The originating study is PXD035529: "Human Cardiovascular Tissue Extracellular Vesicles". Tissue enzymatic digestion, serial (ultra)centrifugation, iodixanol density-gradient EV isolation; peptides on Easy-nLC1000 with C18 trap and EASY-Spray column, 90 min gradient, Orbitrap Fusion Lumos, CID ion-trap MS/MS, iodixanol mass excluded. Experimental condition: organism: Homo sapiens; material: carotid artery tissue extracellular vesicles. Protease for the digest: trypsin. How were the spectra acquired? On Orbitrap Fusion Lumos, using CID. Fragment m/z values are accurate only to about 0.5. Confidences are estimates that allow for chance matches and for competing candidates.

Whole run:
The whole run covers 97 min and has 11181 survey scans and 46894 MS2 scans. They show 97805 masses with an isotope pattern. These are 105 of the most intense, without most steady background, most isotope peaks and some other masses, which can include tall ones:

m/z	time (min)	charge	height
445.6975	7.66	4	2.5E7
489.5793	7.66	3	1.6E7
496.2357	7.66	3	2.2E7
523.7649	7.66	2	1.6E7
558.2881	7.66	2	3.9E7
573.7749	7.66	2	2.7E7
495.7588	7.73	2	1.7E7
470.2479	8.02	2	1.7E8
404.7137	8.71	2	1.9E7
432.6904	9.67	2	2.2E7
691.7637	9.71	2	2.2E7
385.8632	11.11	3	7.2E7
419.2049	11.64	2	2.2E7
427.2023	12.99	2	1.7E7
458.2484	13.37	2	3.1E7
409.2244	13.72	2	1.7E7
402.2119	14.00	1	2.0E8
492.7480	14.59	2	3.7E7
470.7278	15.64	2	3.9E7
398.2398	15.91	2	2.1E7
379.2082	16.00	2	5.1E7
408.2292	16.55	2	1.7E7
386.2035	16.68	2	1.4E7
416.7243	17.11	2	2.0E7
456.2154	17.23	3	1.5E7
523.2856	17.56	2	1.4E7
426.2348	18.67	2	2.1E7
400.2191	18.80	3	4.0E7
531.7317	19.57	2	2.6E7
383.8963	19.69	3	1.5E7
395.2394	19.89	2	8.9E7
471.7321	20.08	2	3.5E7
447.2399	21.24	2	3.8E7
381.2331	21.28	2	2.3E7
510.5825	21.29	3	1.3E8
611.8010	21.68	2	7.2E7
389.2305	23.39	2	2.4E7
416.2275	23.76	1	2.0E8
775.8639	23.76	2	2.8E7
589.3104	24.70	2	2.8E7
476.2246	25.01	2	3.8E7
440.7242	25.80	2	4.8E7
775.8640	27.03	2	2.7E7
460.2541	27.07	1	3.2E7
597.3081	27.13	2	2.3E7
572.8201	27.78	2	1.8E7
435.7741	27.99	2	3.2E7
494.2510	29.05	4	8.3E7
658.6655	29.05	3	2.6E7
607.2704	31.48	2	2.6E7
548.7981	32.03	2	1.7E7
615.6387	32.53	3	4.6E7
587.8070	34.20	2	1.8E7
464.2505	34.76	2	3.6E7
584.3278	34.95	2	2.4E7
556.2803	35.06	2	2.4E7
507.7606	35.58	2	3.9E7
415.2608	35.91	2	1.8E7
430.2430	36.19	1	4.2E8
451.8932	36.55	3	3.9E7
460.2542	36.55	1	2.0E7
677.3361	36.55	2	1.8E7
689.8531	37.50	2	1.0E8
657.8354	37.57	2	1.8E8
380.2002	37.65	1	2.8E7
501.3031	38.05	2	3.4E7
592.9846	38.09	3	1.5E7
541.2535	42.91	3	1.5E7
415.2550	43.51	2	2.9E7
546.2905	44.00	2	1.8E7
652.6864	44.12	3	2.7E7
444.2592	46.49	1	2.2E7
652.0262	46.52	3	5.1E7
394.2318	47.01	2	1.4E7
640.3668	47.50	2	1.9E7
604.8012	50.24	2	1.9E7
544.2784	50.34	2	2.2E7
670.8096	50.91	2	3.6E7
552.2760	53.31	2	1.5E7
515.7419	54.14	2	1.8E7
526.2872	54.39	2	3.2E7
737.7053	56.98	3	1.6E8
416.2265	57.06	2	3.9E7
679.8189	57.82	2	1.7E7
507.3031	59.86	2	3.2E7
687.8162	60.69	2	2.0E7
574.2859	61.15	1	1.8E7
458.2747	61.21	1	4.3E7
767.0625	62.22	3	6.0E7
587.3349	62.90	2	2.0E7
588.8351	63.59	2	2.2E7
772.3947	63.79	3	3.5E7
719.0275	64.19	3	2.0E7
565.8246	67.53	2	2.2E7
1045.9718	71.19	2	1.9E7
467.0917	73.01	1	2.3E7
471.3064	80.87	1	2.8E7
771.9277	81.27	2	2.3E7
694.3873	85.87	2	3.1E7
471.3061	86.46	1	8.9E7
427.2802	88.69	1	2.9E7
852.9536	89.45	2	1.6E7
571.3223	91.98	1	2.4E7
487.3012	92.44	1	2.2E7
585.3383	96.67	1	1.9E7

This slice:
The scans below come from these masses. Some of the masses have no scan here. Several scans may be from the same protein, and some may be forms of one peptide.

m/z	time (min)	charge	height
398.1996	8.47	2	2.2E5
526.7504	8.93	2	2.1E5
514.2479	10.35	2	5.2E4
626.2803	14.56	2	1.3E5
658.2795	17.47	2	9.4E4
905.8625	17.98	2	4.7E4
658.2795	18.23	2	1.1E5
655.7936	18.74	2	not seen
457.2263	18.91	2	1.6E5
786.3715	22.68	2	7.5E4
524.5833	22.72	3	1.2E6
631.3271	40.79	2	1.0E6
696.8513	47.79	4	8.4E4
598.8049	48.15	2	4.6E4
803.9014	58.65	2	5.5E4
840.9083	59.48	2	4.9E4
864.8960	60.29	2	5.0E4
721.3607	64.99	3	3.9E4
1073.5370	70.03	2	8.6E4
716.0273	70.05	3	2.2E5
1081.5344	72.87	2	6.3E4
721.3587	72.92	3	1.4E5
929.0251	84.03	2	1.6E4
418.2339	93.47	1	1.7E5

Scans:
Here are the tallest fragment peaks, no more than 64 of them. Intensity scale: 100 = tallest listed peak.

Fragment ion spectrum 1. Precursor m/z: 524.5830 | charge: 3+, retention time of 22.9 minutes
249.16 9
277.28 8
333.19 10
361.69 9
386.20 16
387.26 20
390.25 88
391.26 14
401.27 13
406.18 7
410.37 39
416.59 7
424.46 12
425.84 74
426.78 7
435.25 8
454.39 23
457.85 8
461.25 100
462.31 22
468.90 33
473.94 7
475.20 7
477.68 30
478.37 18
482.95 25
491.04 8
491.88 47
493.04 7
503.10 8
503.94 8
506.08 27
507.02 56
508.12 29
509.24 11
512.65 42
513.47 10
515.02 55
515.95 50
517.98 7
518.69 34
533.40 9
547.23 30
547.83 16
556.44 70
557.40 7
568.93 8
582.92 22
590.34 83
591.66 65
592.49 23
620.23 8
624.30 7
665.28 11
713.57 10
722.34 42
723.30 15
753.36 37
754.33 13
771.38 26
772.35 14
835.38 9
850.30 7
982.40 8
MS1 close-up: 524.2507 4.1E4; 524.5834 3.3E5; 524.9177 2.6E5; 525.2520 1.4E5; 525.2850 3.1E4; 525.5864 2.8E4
Peak assignments:
333.19,y3 +GEK
390.25,y4 +G
461.25,y5 +A
590.34,y6 +E
753.36,y7 +Y
850.30,y8 +P
425.84,y8(2+)
454.39,y9(2+) +G
435.25,b4
665.28,b6 +DD
722.34,b7 +G
361.69,b7(2+)
410.37,b8(2+) +P
982.40,b9 +Y
491.88,b9(2+)
556.44,b10(2+) +E
591.66,b11(2+) +A
620.23,b12(2+) +G
713.57,b14(2+) +GE
401.27,b8-H2O(2+)
482.95,b9-H2O(2+)
547.23,b10-H2O(2+)
582.92,b11-H2O(2+)
518.69,precursor-H2O(3+)
391.26,y4 isotope
462.31,y5 isotope
723.30,b7 isotope
754.33,y7 isotope
Candidate: LAHLDDGPYEAGGEK
Estimated probability: 0.99
From: Integrin alpha-7 (ITGA7, Q13683)

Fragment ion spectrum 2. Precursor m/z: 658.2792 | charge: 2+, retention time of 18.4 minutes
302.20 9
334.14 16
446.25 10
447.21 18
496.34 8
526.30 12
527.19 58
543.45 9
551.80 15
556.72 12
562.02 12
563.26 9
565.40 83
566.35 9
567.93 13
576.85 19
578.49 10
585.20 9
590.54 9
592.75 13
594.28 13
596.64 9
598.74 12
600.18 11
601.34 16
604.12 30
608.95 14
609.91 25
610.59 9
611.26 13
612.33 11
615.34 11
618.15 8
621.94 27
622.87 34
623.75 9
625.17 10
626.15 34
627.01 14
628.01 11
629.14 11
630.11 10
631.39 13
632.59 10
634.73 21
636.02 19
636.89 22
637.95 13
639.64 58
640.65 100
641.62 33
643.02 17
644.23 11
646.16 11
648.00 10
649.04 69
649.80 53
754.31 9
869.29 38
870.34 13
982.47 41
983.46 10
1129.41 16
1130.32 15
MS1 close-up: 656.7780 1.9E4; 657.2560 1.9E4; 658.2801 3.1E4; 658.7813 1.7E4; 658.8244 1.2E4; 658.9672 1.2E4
Peak assignments:
625.17,y5
754.31,y6 +E
869.29,y7 +D
982.47,y8 +I
1129.41,y9 +M[Oxidation]
565.40,y9(2+)
334.14,b3 +SVM[Oxidation]
447.21,b4 +I
649.04,precursor-H2O(2+)
870.34,y7 isotope
983.46,y8 isotope
Candidate: SVM[Oxidation]IDEDM[Dioxidation]TAR
Estimated probability: 0.85
From: Scaffold protein ILK (ILK, Q13418)

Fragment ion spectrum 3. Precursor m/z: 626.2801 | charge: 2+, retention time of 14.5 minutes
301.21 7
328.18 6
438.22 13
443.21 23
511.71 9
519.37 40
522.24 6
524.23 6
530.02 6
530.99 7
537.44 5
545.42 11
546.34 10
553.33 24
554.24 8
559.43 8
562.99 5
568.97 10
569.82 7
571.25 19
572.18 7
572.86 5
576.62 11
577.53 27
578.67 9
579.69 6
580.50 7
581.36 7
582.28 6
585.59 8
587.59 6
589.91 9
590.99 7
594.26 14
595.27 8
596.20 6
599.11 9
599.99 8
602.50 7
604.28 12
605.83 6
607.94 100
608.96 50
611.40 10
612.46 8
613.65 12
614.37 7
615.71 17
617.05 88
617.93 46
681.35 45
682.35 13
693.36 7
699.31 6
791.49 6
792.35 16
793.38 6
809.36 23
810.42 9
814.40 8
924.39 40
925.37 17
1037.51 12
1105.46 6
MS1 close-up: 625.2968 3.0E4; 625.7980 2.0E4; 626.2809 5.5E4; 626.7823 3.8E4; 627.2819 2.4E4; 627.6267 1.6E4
Peak assignments:
438.22,y3 +M[Dioxidation]QK
553.33,y4 +D
681.35,y6 +GA
809.36,y7 +Q
924.39,y8 +D
1037.51,y9 +I
519.37,y9(2+)
328.18,b3 +VDI
443.21,b4 +D
571.25,b5 +Q
699.31,b7 +GA
814.40,b8 +D
1105.46,b10 +M[Dioxidation]Q
791.49,y7-H2O
792.35,y7-NH3
617.05,precursor-H2O(2+)
572.18,b5 isotope
793.38,y7-NH3 isotope
810.42,y7 isotope
925.37,y8 isotope
Candidate: VDIDQGADM[Dioxidation]QK
Estimated probability: 0.90
From: Integrin alpha-7 (ITGA7, Q13683)

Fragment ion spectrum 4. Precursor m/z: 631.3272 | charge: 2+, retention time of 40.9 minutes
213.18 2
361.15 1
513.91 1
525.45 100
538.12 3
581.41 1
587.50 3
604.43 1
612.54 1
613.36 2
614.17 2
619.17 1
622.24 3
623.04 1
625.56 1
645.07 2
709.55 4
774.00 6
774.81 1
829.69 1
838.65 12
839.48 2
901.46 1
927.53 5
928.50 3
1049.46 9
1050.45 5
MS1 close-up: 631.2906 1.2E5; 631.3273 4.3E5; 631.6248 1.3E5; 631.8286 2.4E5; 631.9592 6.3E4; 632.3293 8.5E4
Peak assignments:
361.15,y3 +GER
1049.46,y9
525.45,y9(2+)
538.12,b5
901.46,b8 +M[Dioxidation]LS
622.24,precursor-H2O(2+)
1050.45,y9 isotope
Candidate: LVPEVM[Dioxidation]LSGER
Estimated probability: 0.40
From: Integrin alpha-7 (ITGA7, Q13683), if the peptide is right

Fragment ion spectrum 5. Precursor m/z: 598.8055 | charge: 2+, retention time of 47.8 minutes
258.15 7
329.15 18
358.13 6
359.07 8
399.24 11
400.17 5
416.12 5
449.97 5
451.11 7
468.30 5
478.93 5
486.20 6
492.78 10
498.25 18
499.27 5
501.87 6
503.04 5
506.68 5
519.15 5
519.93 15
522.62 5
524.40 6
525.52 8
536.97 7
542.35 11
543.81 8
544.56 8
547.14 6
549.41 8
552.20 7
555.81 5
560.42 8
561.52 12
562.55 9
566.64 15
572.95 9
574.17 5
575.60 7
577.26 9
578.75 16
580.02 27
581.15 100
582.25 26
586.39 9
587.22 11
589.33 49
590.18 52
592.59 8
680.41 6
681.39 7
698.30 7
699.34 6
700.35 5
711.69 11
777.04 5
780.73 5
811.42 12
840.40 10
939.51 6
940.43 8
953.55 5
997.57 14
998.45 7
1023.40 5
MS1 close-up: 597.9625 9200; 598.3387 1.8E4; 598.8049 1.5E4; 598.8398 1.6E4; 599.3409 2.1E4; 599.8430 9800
Peak assignments: nothing assigned
Candidate: no reliable match

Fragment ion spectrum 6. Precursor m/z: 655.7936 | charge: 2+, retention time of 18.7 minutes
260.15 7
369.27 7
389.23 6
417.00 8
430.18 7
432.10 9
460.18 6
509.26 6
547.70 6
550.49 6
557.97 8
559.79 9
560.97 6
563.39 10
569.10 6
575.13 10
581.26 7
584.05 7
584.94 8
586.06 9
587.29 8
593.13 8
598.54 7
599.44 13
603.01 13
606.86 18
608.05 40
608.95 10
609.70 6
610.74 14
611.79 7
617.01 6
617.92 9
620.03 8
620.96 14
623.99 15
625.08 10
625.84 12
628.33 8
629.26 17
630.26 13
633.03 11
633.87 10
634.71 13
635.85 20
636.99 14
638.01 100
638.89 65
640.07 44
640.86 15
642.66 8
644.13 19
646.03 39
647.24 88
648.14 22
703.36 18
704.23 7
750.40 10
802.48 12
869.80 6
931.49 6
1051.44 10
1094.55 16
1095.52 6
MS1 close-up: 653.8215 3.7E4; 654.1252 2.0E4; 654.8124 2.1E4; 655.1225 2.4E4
Peak assignments:
260.15,y2 +LK
389.23,y3 +E
460.18,y4 +A
575.13,y5 +D
703.36,y6 +Q
802.48,y7 +V
931.49,y8 +E
1094.55,y9 +M[Dioxidation]
547.70,y9(2+)
509.26,b4
608.05,b5 +V
1051.44,b9
608.95,b5 isotope
704.23,y6 isotope
1095.52,y9 isotope
Candidate: SEM[Dioxidation]EVQDAELK
Estimated probability: 0.90
From: Proliferation-associated protein 2G4 (PA2G4, Q9UQ80)

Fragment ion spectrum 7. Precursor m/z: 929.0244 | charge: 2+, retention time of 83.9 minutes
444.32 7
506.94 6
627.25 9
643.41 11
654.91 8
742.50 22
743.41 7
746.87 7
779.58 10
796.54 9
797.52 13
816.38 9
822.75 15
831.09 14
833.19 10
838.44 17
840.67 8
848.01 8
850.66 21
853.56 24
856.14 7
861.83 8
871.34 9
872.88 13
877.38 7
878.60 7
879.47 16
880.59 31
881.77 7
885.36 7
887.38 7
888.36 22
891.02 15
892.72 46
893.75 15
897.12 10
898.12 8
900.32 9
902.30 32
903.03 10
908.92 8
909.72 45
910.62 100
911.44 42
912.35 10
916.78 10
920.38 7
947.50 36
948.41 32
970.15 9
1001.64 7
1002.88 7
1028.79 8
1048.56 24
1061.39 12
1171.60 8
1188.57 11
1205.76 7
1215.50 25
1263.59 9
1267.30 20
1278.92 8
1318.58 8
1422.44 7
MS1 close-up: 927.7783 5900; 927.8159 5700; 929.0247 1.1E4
Peak assignments:
947.50,y9
1188.57,y11 +QI
879.47,y16(2+)
797.52,b7
910.62,b8 +I
1171.60,y11-NH3
779.58,b7-H2O
911.44,b8 isotope
Candidate: VLTILEQIPGM[Dioxidation]VVVADK
Estimated probability: 0.35
From: Putative phospholipase B-like 2 (PLBD2, Q8NHP8), if the peptide is right

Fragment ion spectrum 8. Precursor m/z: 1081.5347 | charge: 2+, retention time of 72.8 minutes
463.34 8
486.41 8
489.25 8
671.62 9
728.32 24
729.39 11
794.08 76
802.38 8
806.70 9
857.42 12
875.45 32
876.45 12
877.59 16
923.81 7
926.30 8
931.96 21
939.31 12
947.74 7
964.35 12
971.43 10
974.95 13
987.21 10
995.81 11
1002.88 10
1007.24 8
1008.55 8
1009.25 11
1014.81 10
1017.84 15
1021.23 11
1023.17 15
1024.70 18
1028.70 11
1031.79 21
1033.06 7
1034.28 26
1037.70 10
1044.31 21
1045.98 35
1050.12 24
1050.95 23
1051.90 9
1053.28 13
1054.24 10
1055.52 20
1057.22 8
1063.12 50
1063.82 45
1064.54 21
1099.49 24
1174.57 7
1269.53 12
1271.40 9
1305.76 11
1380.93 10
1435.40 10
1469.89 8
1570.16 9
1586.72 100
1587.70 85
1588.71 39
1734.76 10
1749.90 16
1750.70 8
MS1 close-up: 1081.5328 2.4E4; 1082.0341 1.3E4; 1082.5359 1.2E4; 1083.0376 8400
Peak assignments:
486.41,y5
728.32,y8 +GGQ
857.42,y9 +E
1099.49,y11 +EL
1586.72,y15
794.08,y15(2+)
1749.90,y16 +Y
875.45,y16(2+)
931.96,y17(2+) +L
964.35,b7
1063.82,b8 +V
1305.76,b10 +EL
1174.57,b9-H2O
729.39,y8 isotope
1587.70,y15 isotope
Candidate: WLLYPM[Dioxidation]QVELEGGQGPGQK
Estimated probability: 0.85
From: Integrin alpha-7 (ITGA7, Q13683)

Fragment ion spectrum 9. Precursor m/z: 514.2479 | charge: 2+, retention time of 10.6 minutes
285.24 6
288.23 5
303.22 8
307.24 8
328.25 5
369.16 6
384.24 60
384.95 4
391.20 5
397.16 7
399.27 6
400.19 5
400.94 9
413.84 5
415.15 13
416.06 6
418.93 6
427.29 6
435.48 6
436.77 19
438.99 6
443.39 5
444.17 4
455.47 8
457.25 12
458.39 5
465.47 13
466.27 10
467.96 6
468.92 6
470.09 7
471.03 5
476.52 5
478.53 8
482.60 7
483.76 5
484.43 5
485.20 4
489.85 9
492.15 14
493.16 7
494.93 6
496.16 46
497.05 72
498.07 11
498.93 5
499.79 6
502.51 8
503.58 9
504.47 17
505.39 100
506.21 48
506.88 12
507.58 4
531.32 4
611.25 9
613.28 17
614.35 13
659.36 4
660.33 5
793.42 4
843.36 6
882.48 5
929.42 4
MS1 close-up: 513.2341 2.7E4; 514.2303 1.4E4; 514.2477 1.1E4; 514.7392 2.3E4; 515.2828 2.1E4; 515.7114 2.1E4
Peak assignments:
369.16,y3 +PPR
613.28,y5 +PM[Oxidation]
307.24,y5(2+)
843.36,y7 +TE
415.15,b4
659.36,b6 +PM[Oxidation]
397.16,b4-H2O
505.39,precursor-H2O(2+)
Candidate: SPTEPM[Oxidation]PPR
Estimated probability: 0.95
From: Endosialin (CD248, Q9HCU0)

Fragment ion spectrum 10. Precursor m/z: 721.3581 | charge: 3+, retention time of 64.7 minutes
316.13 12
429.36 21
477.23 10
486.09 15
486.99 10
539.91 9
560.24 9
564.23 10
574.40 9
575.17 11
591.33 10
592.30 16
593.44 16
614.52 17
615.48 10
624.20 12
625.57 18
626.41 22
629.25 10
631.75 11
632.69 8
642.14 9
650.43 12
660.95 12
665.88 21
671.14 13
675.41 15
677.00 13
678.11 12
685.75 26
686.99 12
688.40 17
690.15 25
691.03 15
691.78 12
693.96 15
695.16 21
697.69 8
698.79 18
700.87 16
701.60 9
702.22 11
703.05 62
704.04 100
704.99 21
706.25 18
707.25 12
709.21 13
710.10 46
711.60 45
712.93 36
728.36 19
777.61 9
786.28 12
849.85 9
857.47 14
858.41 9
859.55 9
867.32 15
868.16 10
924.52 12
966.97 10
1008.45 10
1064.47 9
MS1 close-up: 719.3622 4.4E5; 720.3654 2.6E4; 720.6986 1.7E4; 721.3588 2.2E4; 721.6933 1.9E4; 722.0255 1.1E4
Peak assignments:
614.52,y6
728.36,y8 +GG
857.47,y9 +E
316.13,b2 +W[Oxidation]L
592.30,b4 +LY
1008.45,b18(2+)
574.40,b4-H2O
486.09,y10(2+) or y5
867.32,y16(2+) or b15(2+)
858.41,y9 isotope
Candidate: W[Oxidation]LLYPM[Oxidation]QVELEGGQGPGQK
Estimated probability: 0.30
Other possibilities: W[Oxidation]LLYP[Oxidation]MQVELEGGQGPGQK (0.05)
From: Integrin alpha-7 (ITGA7, Q13683), if the peptide is right

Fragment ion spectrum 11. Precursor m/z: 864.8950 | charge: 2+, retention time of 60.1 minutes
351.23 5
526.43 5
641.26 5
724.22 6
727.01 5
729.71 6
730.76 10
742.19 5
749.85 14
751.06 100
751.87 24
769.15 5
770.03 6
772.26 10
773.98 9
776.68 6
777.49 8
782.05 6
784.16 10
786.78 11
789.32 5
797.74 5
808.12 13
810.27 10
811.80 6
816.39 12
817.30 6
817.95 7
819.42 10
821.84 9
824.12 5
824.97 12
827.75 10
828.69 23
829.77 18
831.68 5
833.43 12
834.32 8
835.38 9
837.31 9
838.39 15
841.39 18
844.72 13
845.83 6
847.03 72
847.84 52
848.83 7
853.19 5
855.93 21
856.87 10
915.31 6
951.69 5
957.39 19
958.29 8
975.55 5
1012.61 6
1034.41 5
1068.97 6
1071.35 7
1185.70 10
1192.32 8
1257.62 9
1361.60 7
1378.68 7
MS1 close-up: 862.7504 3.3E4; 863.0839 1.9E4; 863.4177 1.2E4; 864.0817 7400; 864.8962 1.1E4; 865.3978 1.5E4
Peak assignments: nothing assigned
Candidate: no peptide assigned

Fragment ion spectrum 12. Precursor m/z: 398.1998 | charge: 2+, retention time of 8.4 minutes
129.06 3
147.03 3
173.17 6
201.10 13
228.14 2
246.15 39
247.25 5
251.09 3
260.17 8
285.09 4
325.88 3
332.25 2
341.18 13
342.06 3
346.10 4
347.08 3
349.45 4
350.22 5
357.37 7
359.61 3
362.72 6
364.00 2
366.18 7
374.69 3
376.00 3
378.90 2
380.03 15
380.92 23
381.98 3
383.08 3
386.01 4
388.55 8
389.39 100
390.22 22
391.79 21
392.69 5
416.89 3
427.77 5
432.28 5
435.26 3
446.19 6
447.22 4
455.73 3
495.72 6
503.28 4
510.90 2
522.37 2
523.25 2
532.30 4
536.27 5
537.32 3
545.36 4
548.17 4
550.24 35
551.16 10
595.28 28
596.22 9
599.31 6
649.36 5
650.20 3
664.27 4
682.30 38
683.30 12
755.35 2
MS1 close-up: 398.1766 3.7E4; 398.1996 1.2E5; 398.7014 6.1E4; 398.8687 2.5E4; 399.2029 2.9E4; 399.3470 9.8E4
Peak assignments:
147.03,y1 +K
246.15,y2 +V
432.28,y4 +AD
595.28,y5 +M[Dioxidation]
682.30,y6 +S
201.10,b2 +IS
435.26,b4 +M[Dioxidation]A
550.24,b5 +D
649.36,b6 +V
129.06,y1-H2O
228.14,y2-H2O
664.27,y6-H2O
346.10,b3-H2O
532.30,b5-H2O
173.17,a2
389.39,precursor-H2O(2+)
551.16,b5 isotope
596.22,y5 isotope
650.20,b6 isotope
683.30,y6 isotope
Candidate: ISM[Dioxidation]ADVK
Estimated probability: 0.90
From: Scaffold protein ILK (ILK, Q13418)

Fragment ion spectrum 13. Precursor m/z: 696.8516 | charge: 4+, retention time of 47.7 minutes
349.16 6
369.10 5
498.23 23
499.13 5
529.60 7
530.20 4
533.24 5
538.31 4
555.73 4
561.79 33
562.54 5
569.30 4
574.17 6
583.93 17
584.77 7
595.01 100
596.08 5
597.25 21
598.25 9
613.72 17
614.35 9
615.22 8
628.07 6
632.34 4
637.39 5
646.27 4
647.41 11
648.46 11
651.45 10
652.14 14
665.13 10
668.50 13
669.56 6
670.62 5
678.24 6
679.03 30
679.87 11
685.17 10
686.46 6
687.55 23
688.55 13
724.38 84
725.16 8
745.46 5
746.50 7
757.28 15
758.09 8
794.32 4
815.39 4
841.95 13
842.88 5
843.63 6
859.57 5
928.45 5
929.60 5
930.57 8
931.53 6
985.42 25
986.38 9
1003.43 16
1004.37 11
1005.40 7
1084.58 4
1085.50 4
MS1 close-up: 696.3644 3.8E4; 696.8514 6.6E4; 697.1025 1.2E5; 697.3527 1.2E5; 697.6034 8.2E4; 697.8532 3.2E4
Peak assignments: nothing assigned
Candidate: no confident match

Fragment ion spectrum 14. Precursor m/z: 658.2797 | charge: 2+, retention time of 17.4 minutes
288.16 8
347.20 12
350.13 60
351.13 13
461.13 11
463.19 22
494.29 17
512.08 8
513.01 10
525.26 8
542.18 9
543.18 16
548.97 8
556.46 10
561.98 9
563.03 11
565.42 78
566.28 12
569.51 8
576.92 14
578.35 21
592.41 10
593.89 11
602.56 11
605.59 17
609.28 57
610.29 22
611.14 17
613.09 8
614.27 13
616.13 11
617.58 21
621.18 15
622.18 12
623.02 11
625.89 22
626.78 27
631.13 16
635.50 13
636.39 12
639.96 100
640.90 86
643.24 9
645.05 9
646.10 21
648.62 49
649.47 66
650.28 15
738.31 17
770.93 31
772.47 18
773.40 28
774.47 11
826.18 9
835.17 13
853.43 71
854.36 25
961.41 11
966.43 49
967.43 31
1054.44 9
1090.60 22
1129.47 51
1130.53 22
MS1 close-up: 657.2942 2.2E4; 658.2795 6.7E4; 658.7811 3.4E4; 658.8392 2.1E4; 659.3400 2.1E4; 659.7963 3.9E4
Peak assignments:
347.20,y3 +TAR
494.29,y4 +M[Oxidation]
609.28,y5 +D
738.31,y6 +E
853.43,y7 +D
966.43,y8 +I
1129.47,y9 +M[Dioxidation]
565.42,y9(2+)
350.13,b3 +SVM[Dioxidation]
463.19,b4 +I
578.35,b5 +D
649.47,precursor-H2O(2+)
351.13,b3 isotope
610.29,y5 isotope
854.36,y7 isotope
967.43,y8 isotope
1130.53,y9 isotope
Candidate: SVM[Dioxidation]IDEDM[Oxidation]TAR
Estimated probability: 0.90
From: Scaffold protein ILK (ILK, Q13418)

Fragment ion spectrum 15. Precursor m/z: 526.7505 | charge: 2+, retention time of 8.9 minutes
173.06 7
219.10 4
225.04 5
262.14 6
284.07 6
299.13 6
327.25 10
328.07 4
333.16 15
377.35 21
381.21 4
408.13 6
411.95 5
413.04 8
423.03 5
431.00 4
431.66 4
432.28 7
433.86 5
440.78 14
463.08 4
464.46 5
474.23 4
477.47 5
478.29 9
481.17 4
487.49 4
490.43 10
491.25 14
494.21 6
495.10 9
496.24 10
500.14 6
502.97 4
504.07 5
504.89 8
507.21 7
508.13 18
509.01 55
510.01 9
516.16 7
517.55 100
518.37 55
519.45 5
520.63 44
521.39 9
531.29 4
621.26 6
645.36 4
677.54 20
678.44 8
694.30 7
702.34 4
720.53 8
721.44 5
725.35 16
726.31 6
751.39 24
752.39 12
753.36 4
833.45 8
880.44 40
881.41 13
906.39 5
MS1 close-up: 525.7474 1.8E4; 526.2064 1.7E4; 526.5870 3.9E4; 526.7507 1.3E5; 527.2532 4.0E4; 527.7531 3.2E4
Peak assignments:
262.14,y2 +DK
333.16,y3 +A
432.28,y4 +V
531.29,y5 +V
694.30,y6 +M[Dioxidation]
751.39,y7 +G
880.44,y8 +E
440.78,y8(2+)
491.25,y9(2+) +T
173.06,b2 +AT
621.26,b6
720.53,b7 +V
906.39,b9 +AD
284.07,b3-H2O
702.34,b7-H2O
517.55,precursor-H2O(2+)
721.44,b7 isotope
752.39,y7 isotope
881.41,y8 isotope
Candidate: ATEGM[Dioxidation]VVADK
Estimated probability: 0.90
From: Proteasome subunit beta type-7 (PSMB7, Q99436)

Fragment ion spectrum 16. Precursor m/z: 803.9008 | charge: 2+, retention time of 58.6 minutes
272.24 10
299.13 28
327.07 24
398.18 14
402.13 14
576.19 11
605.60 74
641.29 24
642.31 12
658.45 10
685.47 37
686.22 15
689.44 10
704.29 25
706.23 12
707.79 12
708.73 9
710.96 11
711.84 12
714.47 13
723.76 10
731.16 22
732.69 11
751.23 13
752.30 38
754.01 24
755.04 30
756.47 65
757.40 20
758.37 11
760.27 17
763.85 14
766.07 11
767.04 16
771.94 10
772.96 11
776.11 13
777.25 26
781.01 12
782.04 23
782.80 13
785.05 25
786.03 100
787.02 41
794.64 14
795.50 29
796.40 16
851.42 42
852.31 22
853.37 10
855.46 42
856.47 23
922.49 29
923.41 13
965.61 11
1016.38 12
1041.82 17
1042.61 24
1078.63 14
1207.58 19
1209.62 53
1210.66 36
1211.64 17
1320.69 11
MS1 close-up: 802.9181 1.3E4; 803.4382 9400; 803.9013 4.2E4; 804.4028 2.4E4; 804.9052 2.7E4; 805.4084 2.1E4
Peak assignments:
685.47,y6
756.47,y7 +A
855.46,y8 +V
1041.82,y9 +W
1209.62,y11 +PA
605.60,y11(2+)
327.07,b2 +M[Dioxidation]Y
398.18,b3 +A
752.30,b6 +PAW
851.42,b7 +V
922.49,b8 +A
299.13,a2
757.40,y7 isotope
852.31,b7 isotope
856.47,y8 isotope
923.41,b8 isotope
1210.66,y11 isotope
Candidate: M[Dioxidation]YAPAWVAPEALQK
Estimated probability: 0.40
From: Scaffold protein ILK (ILK, Q13418), if the peptide is right

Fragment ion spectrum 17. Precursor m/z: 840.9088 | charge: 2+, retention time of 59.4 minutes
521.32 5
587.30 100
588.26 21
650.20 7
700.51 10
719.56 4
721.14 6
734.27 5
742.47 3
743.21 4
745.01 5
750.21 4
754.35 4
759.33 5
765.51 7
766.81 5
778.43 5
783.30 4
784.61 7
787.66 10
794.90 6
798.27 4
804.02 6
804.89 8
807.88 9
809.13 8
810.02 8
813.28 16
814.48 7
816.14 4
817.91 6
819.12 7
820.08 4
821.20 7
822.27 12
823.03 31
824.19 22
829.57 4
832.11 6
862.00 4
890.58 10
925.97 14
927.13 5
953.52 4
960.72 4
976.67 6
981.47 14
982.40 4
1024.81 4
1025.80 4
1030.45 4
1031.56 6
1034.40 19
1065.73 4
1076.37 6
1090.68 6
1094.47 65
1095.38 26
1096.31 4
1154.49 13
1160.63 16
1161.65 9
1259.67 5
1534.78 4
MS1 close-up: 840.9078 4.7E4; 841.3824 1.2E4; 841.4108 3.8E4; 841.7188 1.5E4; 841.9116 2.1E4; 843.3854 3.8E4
Peak assignments:
587.30,y5
700.51,y6 +L
1031.56,y9 +AM[Oxidation]L
1160.63,y10 +E
1259.67,y11 +V
521.32,b4
650.20,b5 +E
721.14,b6 +A
981.47,b8 +M[Oxidation]L
1094.47,b9 +L
1534.78,b13
1076.37,b9-H2O
588.26,y5 isotope
982.40,b8 isotope
1095.38,b9 isotope
1161.65,y10 isotope
Candidate: M[Dioxidation]EEVEAM[Oxidation]LLPETLK
Estimated probability: 0.90
From: Alpha-1-antichymotrypsin (SERPINA3, P01011)

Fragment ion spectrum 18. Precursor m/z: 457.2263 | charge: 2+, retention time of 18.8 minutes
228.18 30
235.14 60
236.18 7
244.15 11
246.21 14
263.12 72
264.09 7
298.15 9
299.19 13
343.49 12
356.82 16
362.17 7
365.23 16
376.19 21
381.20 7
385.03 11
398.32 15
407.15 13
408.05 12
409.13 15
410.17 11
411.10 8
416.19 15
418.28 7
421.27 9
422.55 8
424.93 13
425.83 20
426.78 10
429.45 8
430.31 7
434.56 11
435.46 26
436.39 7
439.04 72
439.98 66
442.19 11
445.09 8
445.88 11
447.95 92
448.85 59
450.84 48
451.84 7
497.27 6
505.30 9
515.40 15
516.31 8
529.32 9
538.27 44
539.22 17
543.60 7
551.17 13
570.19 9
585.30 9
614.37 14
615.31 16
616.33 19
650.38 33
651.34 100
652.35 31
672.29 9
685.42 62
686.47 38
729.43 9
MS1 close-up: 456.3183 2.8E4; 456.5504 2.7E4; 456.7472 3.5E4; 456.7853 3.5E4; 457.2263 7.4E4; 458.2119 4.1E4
Peak assignments:
246.21,y2 +AR
409.13,y3 +Y
538.27,y4 +E
651.34,y5 +I
263.12,b2 +M[Dioxidation]V
376.19,b3 +I
505.30,b4 +E
228.18,y2-H2O
235.14,a2
447.95,precursor-H2O(2+)
539.22,y4 isotope
652.35,y5 isotope
Candidate: M[Dioxidation]VIEYAR
Estimated probability: 0.85
From: Beta-hexosaminidase subunit beta (HEXB, P07686)

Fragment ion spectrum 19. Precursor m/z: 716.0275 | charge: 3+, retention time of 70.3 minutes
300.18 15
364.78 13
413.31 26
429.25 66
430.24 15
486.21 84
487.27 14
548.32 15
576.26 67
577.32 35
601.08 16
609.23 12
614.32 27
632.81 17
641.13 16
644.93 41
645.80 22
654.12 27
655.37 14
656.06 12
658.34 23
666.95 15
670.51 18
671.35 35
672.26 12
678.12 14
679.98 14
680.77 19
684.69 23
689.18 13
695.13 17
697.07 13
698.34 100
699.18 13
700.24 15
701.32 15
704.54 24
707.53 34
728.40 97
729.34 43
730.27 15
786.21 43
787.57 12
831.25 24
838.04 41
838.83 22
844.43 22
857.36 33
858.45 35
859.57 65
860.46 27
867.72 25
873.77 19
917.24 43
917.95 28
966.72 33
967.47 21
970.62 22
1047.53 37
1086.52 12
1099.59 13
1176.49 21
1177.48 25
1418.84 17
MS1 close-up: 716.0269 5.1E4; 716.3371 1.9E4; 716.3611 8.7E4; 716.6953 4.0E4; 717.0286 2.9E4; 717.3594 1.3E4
Compared with scan 8, this peptide measures about 15.99 Da lighter. The peaks in common include that scan's y5, y8, y9 and y11. Moved by the same mass, divided by the ion's charge: that scan's b8 to 1047.53, y15(2+) to 786.21, y16(2+) to 867.72.
Peak assignments:
429.25,y4
486.21,y5 +G
614.32,y6 +Q
671.35,y7 +G
728.40,y8 +G
364.78,y8(2+)
857.36,y9 +E
970.62,y10 +L
1099.59,y11 +E
786.21,y15(2+)
867.72,y16(2+) +Y
300.18,b2 +WL
413.31,b3 +L
576.26,b4 +Y
1047.53,b8
1176.49,b9 +E
1418.84,b11 +LE
859.57,b15(2+)
548.32,a4
430.24,y4 isotope
487.27,y5 isotope
672.26,y7 isotope
729.34,y8 isotope
Candidate: WLLYPM[Oxidation]QVELEGGQGPGQK
Estimated probability: 0.99
From: Integrin alpha-7 (ITGA7, Q13683)

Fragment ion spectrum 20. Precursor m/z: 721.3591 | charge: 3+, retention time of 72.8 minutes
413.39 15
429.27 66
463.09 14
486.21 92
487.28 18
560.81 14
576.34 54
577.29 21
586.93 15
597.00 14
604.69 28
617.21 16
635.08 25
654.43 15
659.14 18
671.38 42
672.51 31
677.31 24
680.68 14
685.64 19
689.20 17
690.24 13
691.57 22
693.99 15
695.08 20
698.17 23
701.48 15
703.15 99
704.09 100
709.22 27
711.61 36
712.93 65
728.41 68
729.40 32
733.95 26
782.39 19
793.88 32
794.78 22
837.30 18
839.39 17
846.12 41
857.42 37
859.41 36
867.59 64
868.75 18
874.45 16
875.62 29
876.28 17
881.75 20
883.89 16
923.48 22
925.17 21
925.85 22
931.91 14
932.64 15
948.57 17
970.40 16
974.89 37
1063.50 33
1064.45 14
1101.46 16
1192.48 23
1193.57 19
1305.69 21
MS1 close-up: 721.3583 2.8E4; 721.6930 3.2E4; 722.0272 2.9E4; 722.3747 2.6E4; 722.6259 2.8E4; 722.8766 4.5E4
Compared with scan 19, this peptide measures about 15.99 Da heavier. Shared peaks include scan 19's b3, b4, y4, y5, y7, y8, y9 and y10. Moved by the same mass, divided by the ion's charge: that scan's b8 to 1063.50, b15(2+) to 867.59, y15(2+) to 793.88, y16(2+) to 875.62.
Peak assignments:
429.27,y4
486.21,y5 +G
671.38,y7 +GQ
728.41,y8 +G
857.42,y9 +E
970.40,y10 +L
793.88,y15(2+)
875.62,y16(2+) +Y
931.91,y17(2+) +L
413.39,b3 +WLL
576.34,b4 +Y
1063.50,b8
597.00,b9(2+) +E
1305.69,b10 +L
867.59,b15(2+)
839.39,b14(2+) or y9-H2O
487.28,y5 isotope
577.29,b4 isotope
729.40,y8 isotope
1064.45,b8 isotope
Candidate: WLLYP[Oxidation]M[Oxidation]QVELEGGQGPGQK
Estimated probability: 0.70
From: Integrin alpha-7 (ITGA7, Q13683), if the peptide is right

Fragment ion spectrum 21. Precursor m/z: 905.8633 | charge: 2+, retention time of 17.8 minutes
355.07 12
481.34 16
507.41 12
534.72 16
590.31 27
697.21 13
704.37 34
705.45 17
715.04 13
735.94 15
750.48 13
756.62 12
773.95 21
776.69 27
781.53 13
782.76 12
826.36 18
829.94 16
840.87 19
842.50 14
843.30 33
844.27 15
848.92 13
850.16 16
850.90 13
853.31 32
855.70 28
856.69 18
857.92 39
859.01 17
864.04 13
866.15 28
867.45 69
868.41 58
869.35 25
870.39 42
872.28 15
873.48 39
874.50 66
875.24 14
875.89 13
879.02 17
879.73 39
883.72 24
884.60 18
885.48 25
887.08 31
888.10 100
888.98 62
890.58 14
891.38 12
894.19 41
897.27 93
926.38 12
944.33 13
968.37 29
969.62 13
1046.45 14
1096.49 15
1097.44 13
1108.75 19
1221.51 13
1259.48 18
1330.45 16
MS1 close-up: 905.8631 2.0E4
Peak assignments:
590.31,y5
704.37,y6 +N
867.45,y7 +Y
968.37,y8 +T
1096.49,y9 +Q
1259.48,y10 +M[Dioxidation]
1330.45,y11 +A
773.95,y13(2+) +TD
481.34,b4
843.30,b7 +AM[Dioxidation]Q
944.33,b8 +T
1221.51,b10 +YN
697.21,b6-H2O
826.36,b7-NH3
926.38,b8-H2O
897.27,precursor-H2O(2+)
705.45,y6 isotope
844.27,b7 isotope
1097.44,y9 isotope
Candidate: TYTDAM[Dioxidation]QTYNGNDER
Estimated probability: 0.90
From: Tetraspanin-7 (TSPAN7, P41732)

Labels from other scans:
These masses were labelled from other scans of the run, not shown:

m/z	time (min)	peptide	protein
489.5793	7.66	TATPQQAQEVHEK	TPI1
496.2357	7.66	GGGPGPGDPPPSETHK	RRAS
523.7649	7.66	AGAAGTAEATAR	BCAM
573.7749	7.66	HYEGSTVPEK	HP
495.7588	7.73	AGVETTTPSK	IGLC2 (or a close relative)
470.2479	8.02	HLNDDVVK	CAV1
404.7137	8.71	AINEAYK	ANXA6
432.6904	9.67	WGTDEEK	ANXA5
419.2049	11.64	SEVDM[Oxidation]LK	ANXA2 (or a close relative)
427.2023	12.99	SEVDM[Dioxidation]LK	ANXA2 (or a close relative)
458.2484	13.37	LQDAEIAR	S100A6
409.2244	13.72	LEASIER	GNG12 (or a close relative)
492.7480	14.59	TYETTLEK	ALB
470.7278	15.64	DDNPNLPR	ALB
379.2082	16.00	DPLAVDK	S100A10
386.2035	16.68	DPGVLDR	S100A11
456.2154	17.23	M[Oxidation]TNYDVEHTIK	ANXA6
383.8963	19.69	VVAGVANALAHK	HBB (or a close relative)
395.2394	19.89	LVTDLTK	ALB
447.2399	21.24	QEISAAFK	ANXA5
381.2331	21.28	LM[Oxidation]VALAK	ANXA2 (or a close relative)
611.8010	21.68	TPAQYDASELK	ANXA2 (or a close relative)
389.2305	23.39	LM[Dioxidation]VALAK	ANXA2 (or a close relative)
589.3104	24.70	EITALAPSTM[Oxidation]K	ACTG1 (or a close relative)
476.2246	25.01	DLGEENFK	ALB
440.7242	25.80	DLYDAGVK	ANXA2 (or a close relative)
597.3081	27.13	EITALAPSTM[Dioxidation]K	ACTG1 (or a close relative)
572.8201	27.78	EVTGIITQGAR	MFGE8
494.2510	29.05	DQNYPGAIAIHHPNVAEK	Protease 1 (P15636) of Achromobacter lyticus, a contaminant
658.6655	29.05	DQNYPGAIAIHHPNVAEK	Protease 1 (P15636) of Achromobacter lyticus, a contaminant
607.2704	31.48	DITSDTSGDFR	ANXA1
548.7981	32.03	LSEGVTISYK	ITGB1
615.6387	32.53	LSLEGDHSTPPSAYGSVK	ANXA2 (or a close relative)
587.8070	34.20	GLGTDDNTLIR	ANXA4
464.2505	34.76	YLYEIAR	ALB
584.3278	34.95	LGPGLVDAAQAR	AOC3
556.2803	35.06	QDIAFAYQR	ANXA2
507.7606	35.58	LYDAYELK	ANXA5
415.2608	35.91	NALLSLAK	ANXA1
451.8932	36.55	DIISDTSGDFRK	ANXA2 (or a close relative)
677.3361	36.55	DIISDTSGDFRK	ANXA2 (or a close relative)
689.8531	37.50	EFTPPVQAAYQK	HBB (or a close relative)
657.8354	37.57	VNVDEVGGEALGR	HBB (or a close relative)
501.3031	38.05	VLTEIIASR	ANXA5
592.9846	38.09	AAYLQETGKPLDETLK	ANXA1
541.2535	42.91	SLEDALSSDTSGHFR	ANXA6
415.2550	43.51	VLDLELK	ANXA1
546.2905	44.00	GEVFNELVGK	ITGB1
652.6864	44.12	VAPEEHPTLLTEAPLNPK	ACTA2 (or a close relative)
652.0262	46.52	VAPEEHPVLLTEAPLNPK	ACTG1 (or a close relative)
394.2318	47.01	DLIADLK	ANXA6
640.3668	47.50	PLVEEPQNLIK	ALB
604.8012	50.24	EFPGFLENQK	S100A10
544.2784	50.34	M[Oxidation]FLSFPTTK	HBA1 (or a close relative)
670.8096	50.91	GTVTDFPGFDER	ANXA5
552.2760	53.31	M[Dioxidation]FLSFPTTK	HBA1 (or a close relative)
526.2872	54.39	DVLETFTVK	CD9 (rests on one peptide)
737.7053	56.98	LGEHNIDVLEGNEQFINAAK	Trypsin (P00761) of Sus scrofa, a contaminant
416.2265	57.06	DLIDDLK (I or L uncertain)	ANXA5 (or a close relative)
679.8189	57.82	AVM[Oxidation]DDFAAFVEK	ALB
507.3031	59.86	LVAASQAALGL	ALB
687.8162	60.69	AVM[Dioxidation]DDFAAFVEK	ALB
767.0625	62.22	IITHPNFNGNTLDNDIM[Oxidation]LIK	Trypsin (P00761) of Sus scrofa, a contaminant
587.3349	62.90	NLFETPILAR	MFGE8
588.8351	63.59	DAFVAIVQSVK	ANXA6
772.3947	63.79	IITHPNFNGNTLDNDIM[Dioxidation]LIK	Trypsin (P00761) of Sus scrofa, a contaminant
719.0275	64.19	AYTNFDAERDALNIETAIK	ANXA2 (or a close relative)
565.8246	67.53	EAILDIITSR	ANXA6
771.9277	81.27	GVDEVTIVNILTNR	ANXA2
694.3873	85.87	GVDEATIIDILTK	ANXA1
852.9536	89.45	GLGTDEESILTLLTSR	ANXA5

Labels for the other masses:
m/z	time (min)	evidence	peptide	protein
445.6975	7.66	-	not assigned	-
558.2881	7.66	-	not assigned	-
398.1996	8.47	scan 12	ISM[Dioxidation]ADVK	ILK
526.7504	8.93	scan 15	ATEGM[Dioxidation]VVADK	PSMB7
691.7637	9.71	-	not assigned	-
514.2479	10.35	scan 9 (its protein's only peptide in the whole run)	SPTEPM[Oxidation]PPR	CD248 (rests on one peptide)
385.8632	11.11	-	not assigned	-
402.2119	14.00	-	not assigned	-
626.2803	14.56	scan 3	VDIDQGADM[Dioxidation]QK	ITGA7
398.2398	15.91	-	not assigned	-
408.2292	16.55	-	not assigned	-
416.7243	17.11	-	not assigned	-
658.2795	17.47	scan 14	SVM[Dioxidation]IDEDM[Oxidation]TAR	ILK
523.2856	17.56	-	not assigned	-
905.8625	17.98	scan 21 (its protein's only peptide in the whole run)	TYTDAM[Dioxidation]QTYNGNDER	TSPAN7 (rests on one peptide)
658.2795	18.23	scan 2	SVM[Oxidation]IDEDM[Dioxidation]TAR	ILK
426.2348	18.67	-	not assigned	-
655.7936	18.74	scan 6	SEM[Dioxidation]EVQDAELK	PA2G4
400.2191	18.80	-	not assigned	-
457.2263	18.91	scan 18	M[Dioxidation]VIEYAR	HEXB
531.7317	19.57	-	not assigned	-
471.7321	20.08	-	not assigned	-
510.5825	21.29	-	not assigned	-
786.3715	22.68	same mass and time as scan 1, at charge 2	LAHLDDGPYEAGGEK	ITGA7
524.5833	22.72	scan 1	LAHLDDGPYEAGGEK	ITGA7
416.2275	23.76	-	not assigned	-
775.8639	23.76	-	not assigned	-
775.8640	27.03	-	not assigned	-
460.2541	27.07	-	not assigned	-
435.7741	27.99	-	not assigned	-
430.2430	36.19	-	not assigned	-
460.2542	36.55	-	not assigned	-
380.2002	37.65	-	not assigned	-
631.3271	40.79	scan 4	LVPEVM[Dioxidation]LSGER (only a guess)	ITGA7, if the peptide is right
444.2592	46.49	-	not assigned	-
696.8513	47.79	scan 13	not assigned	-
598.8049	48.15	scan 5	not assigned	-
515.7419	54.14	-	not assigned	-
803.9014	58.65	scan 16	M[Dioxidation]YAPAWVAPEALQK (only a guess)	ILK, if the peptide is right
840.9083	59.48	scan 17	M[Dioxidation]EEVEAM[Oxidation]LLPETLK	SERPINA3
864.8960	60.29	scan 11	not assigned	-
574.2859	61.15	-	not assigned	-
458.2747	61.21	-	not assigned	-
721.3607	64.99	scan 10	W[Oxidation]LLYPM[Oxidation]QVELEGGQGPGQK (only a guess)	ITGA7, if the peptide is right
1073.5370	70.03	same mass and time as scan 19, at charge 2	WLLYPM[Oxidation]QVELEGGQGPGQK	ITGA7
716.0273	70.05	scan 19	WLLYPM[Oxidation]QVELEGGQGPGQK	ITGA7
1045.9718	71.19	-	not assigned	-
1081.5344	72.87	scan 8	WLLYPM[Dioxidation]QVELEGGQGPGQK	ITGA7
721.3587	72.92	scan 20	WLLYP[Oxidation]M[Oxidation]QVELEGGQGPGQK (uncertain)	ITGA7, if the peptide is right
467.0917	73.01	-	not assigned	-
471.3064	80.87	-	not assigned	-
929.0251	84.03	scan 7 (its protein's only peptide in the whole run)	VLTILEQIPGM[Dioxidation]VVVADK (only a guess)	PLBD2, if the peptide is right (rests on one peptide)
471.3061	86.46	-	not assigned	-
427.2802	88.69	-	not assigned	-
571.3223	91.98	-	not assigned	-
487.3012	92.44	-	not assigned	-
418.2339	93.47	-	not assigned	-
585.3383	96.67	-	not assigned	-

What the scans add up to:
- Scans 1, 3, 8 and 19: 3 peptides of Integrin alpha-7 (ITGA7, Q13683). These scans cover residues 106-116, 238-252 and 918-936 of its 1181 residues. Scans 4, 10 and 20 may belong here too.
- Scans 2, 12 and 14: 2 peptides of Scaffold protein ILK (ILK, Q13418). These scans cover residues 324-341 of its 452 residues. Scan 16 may belong here too.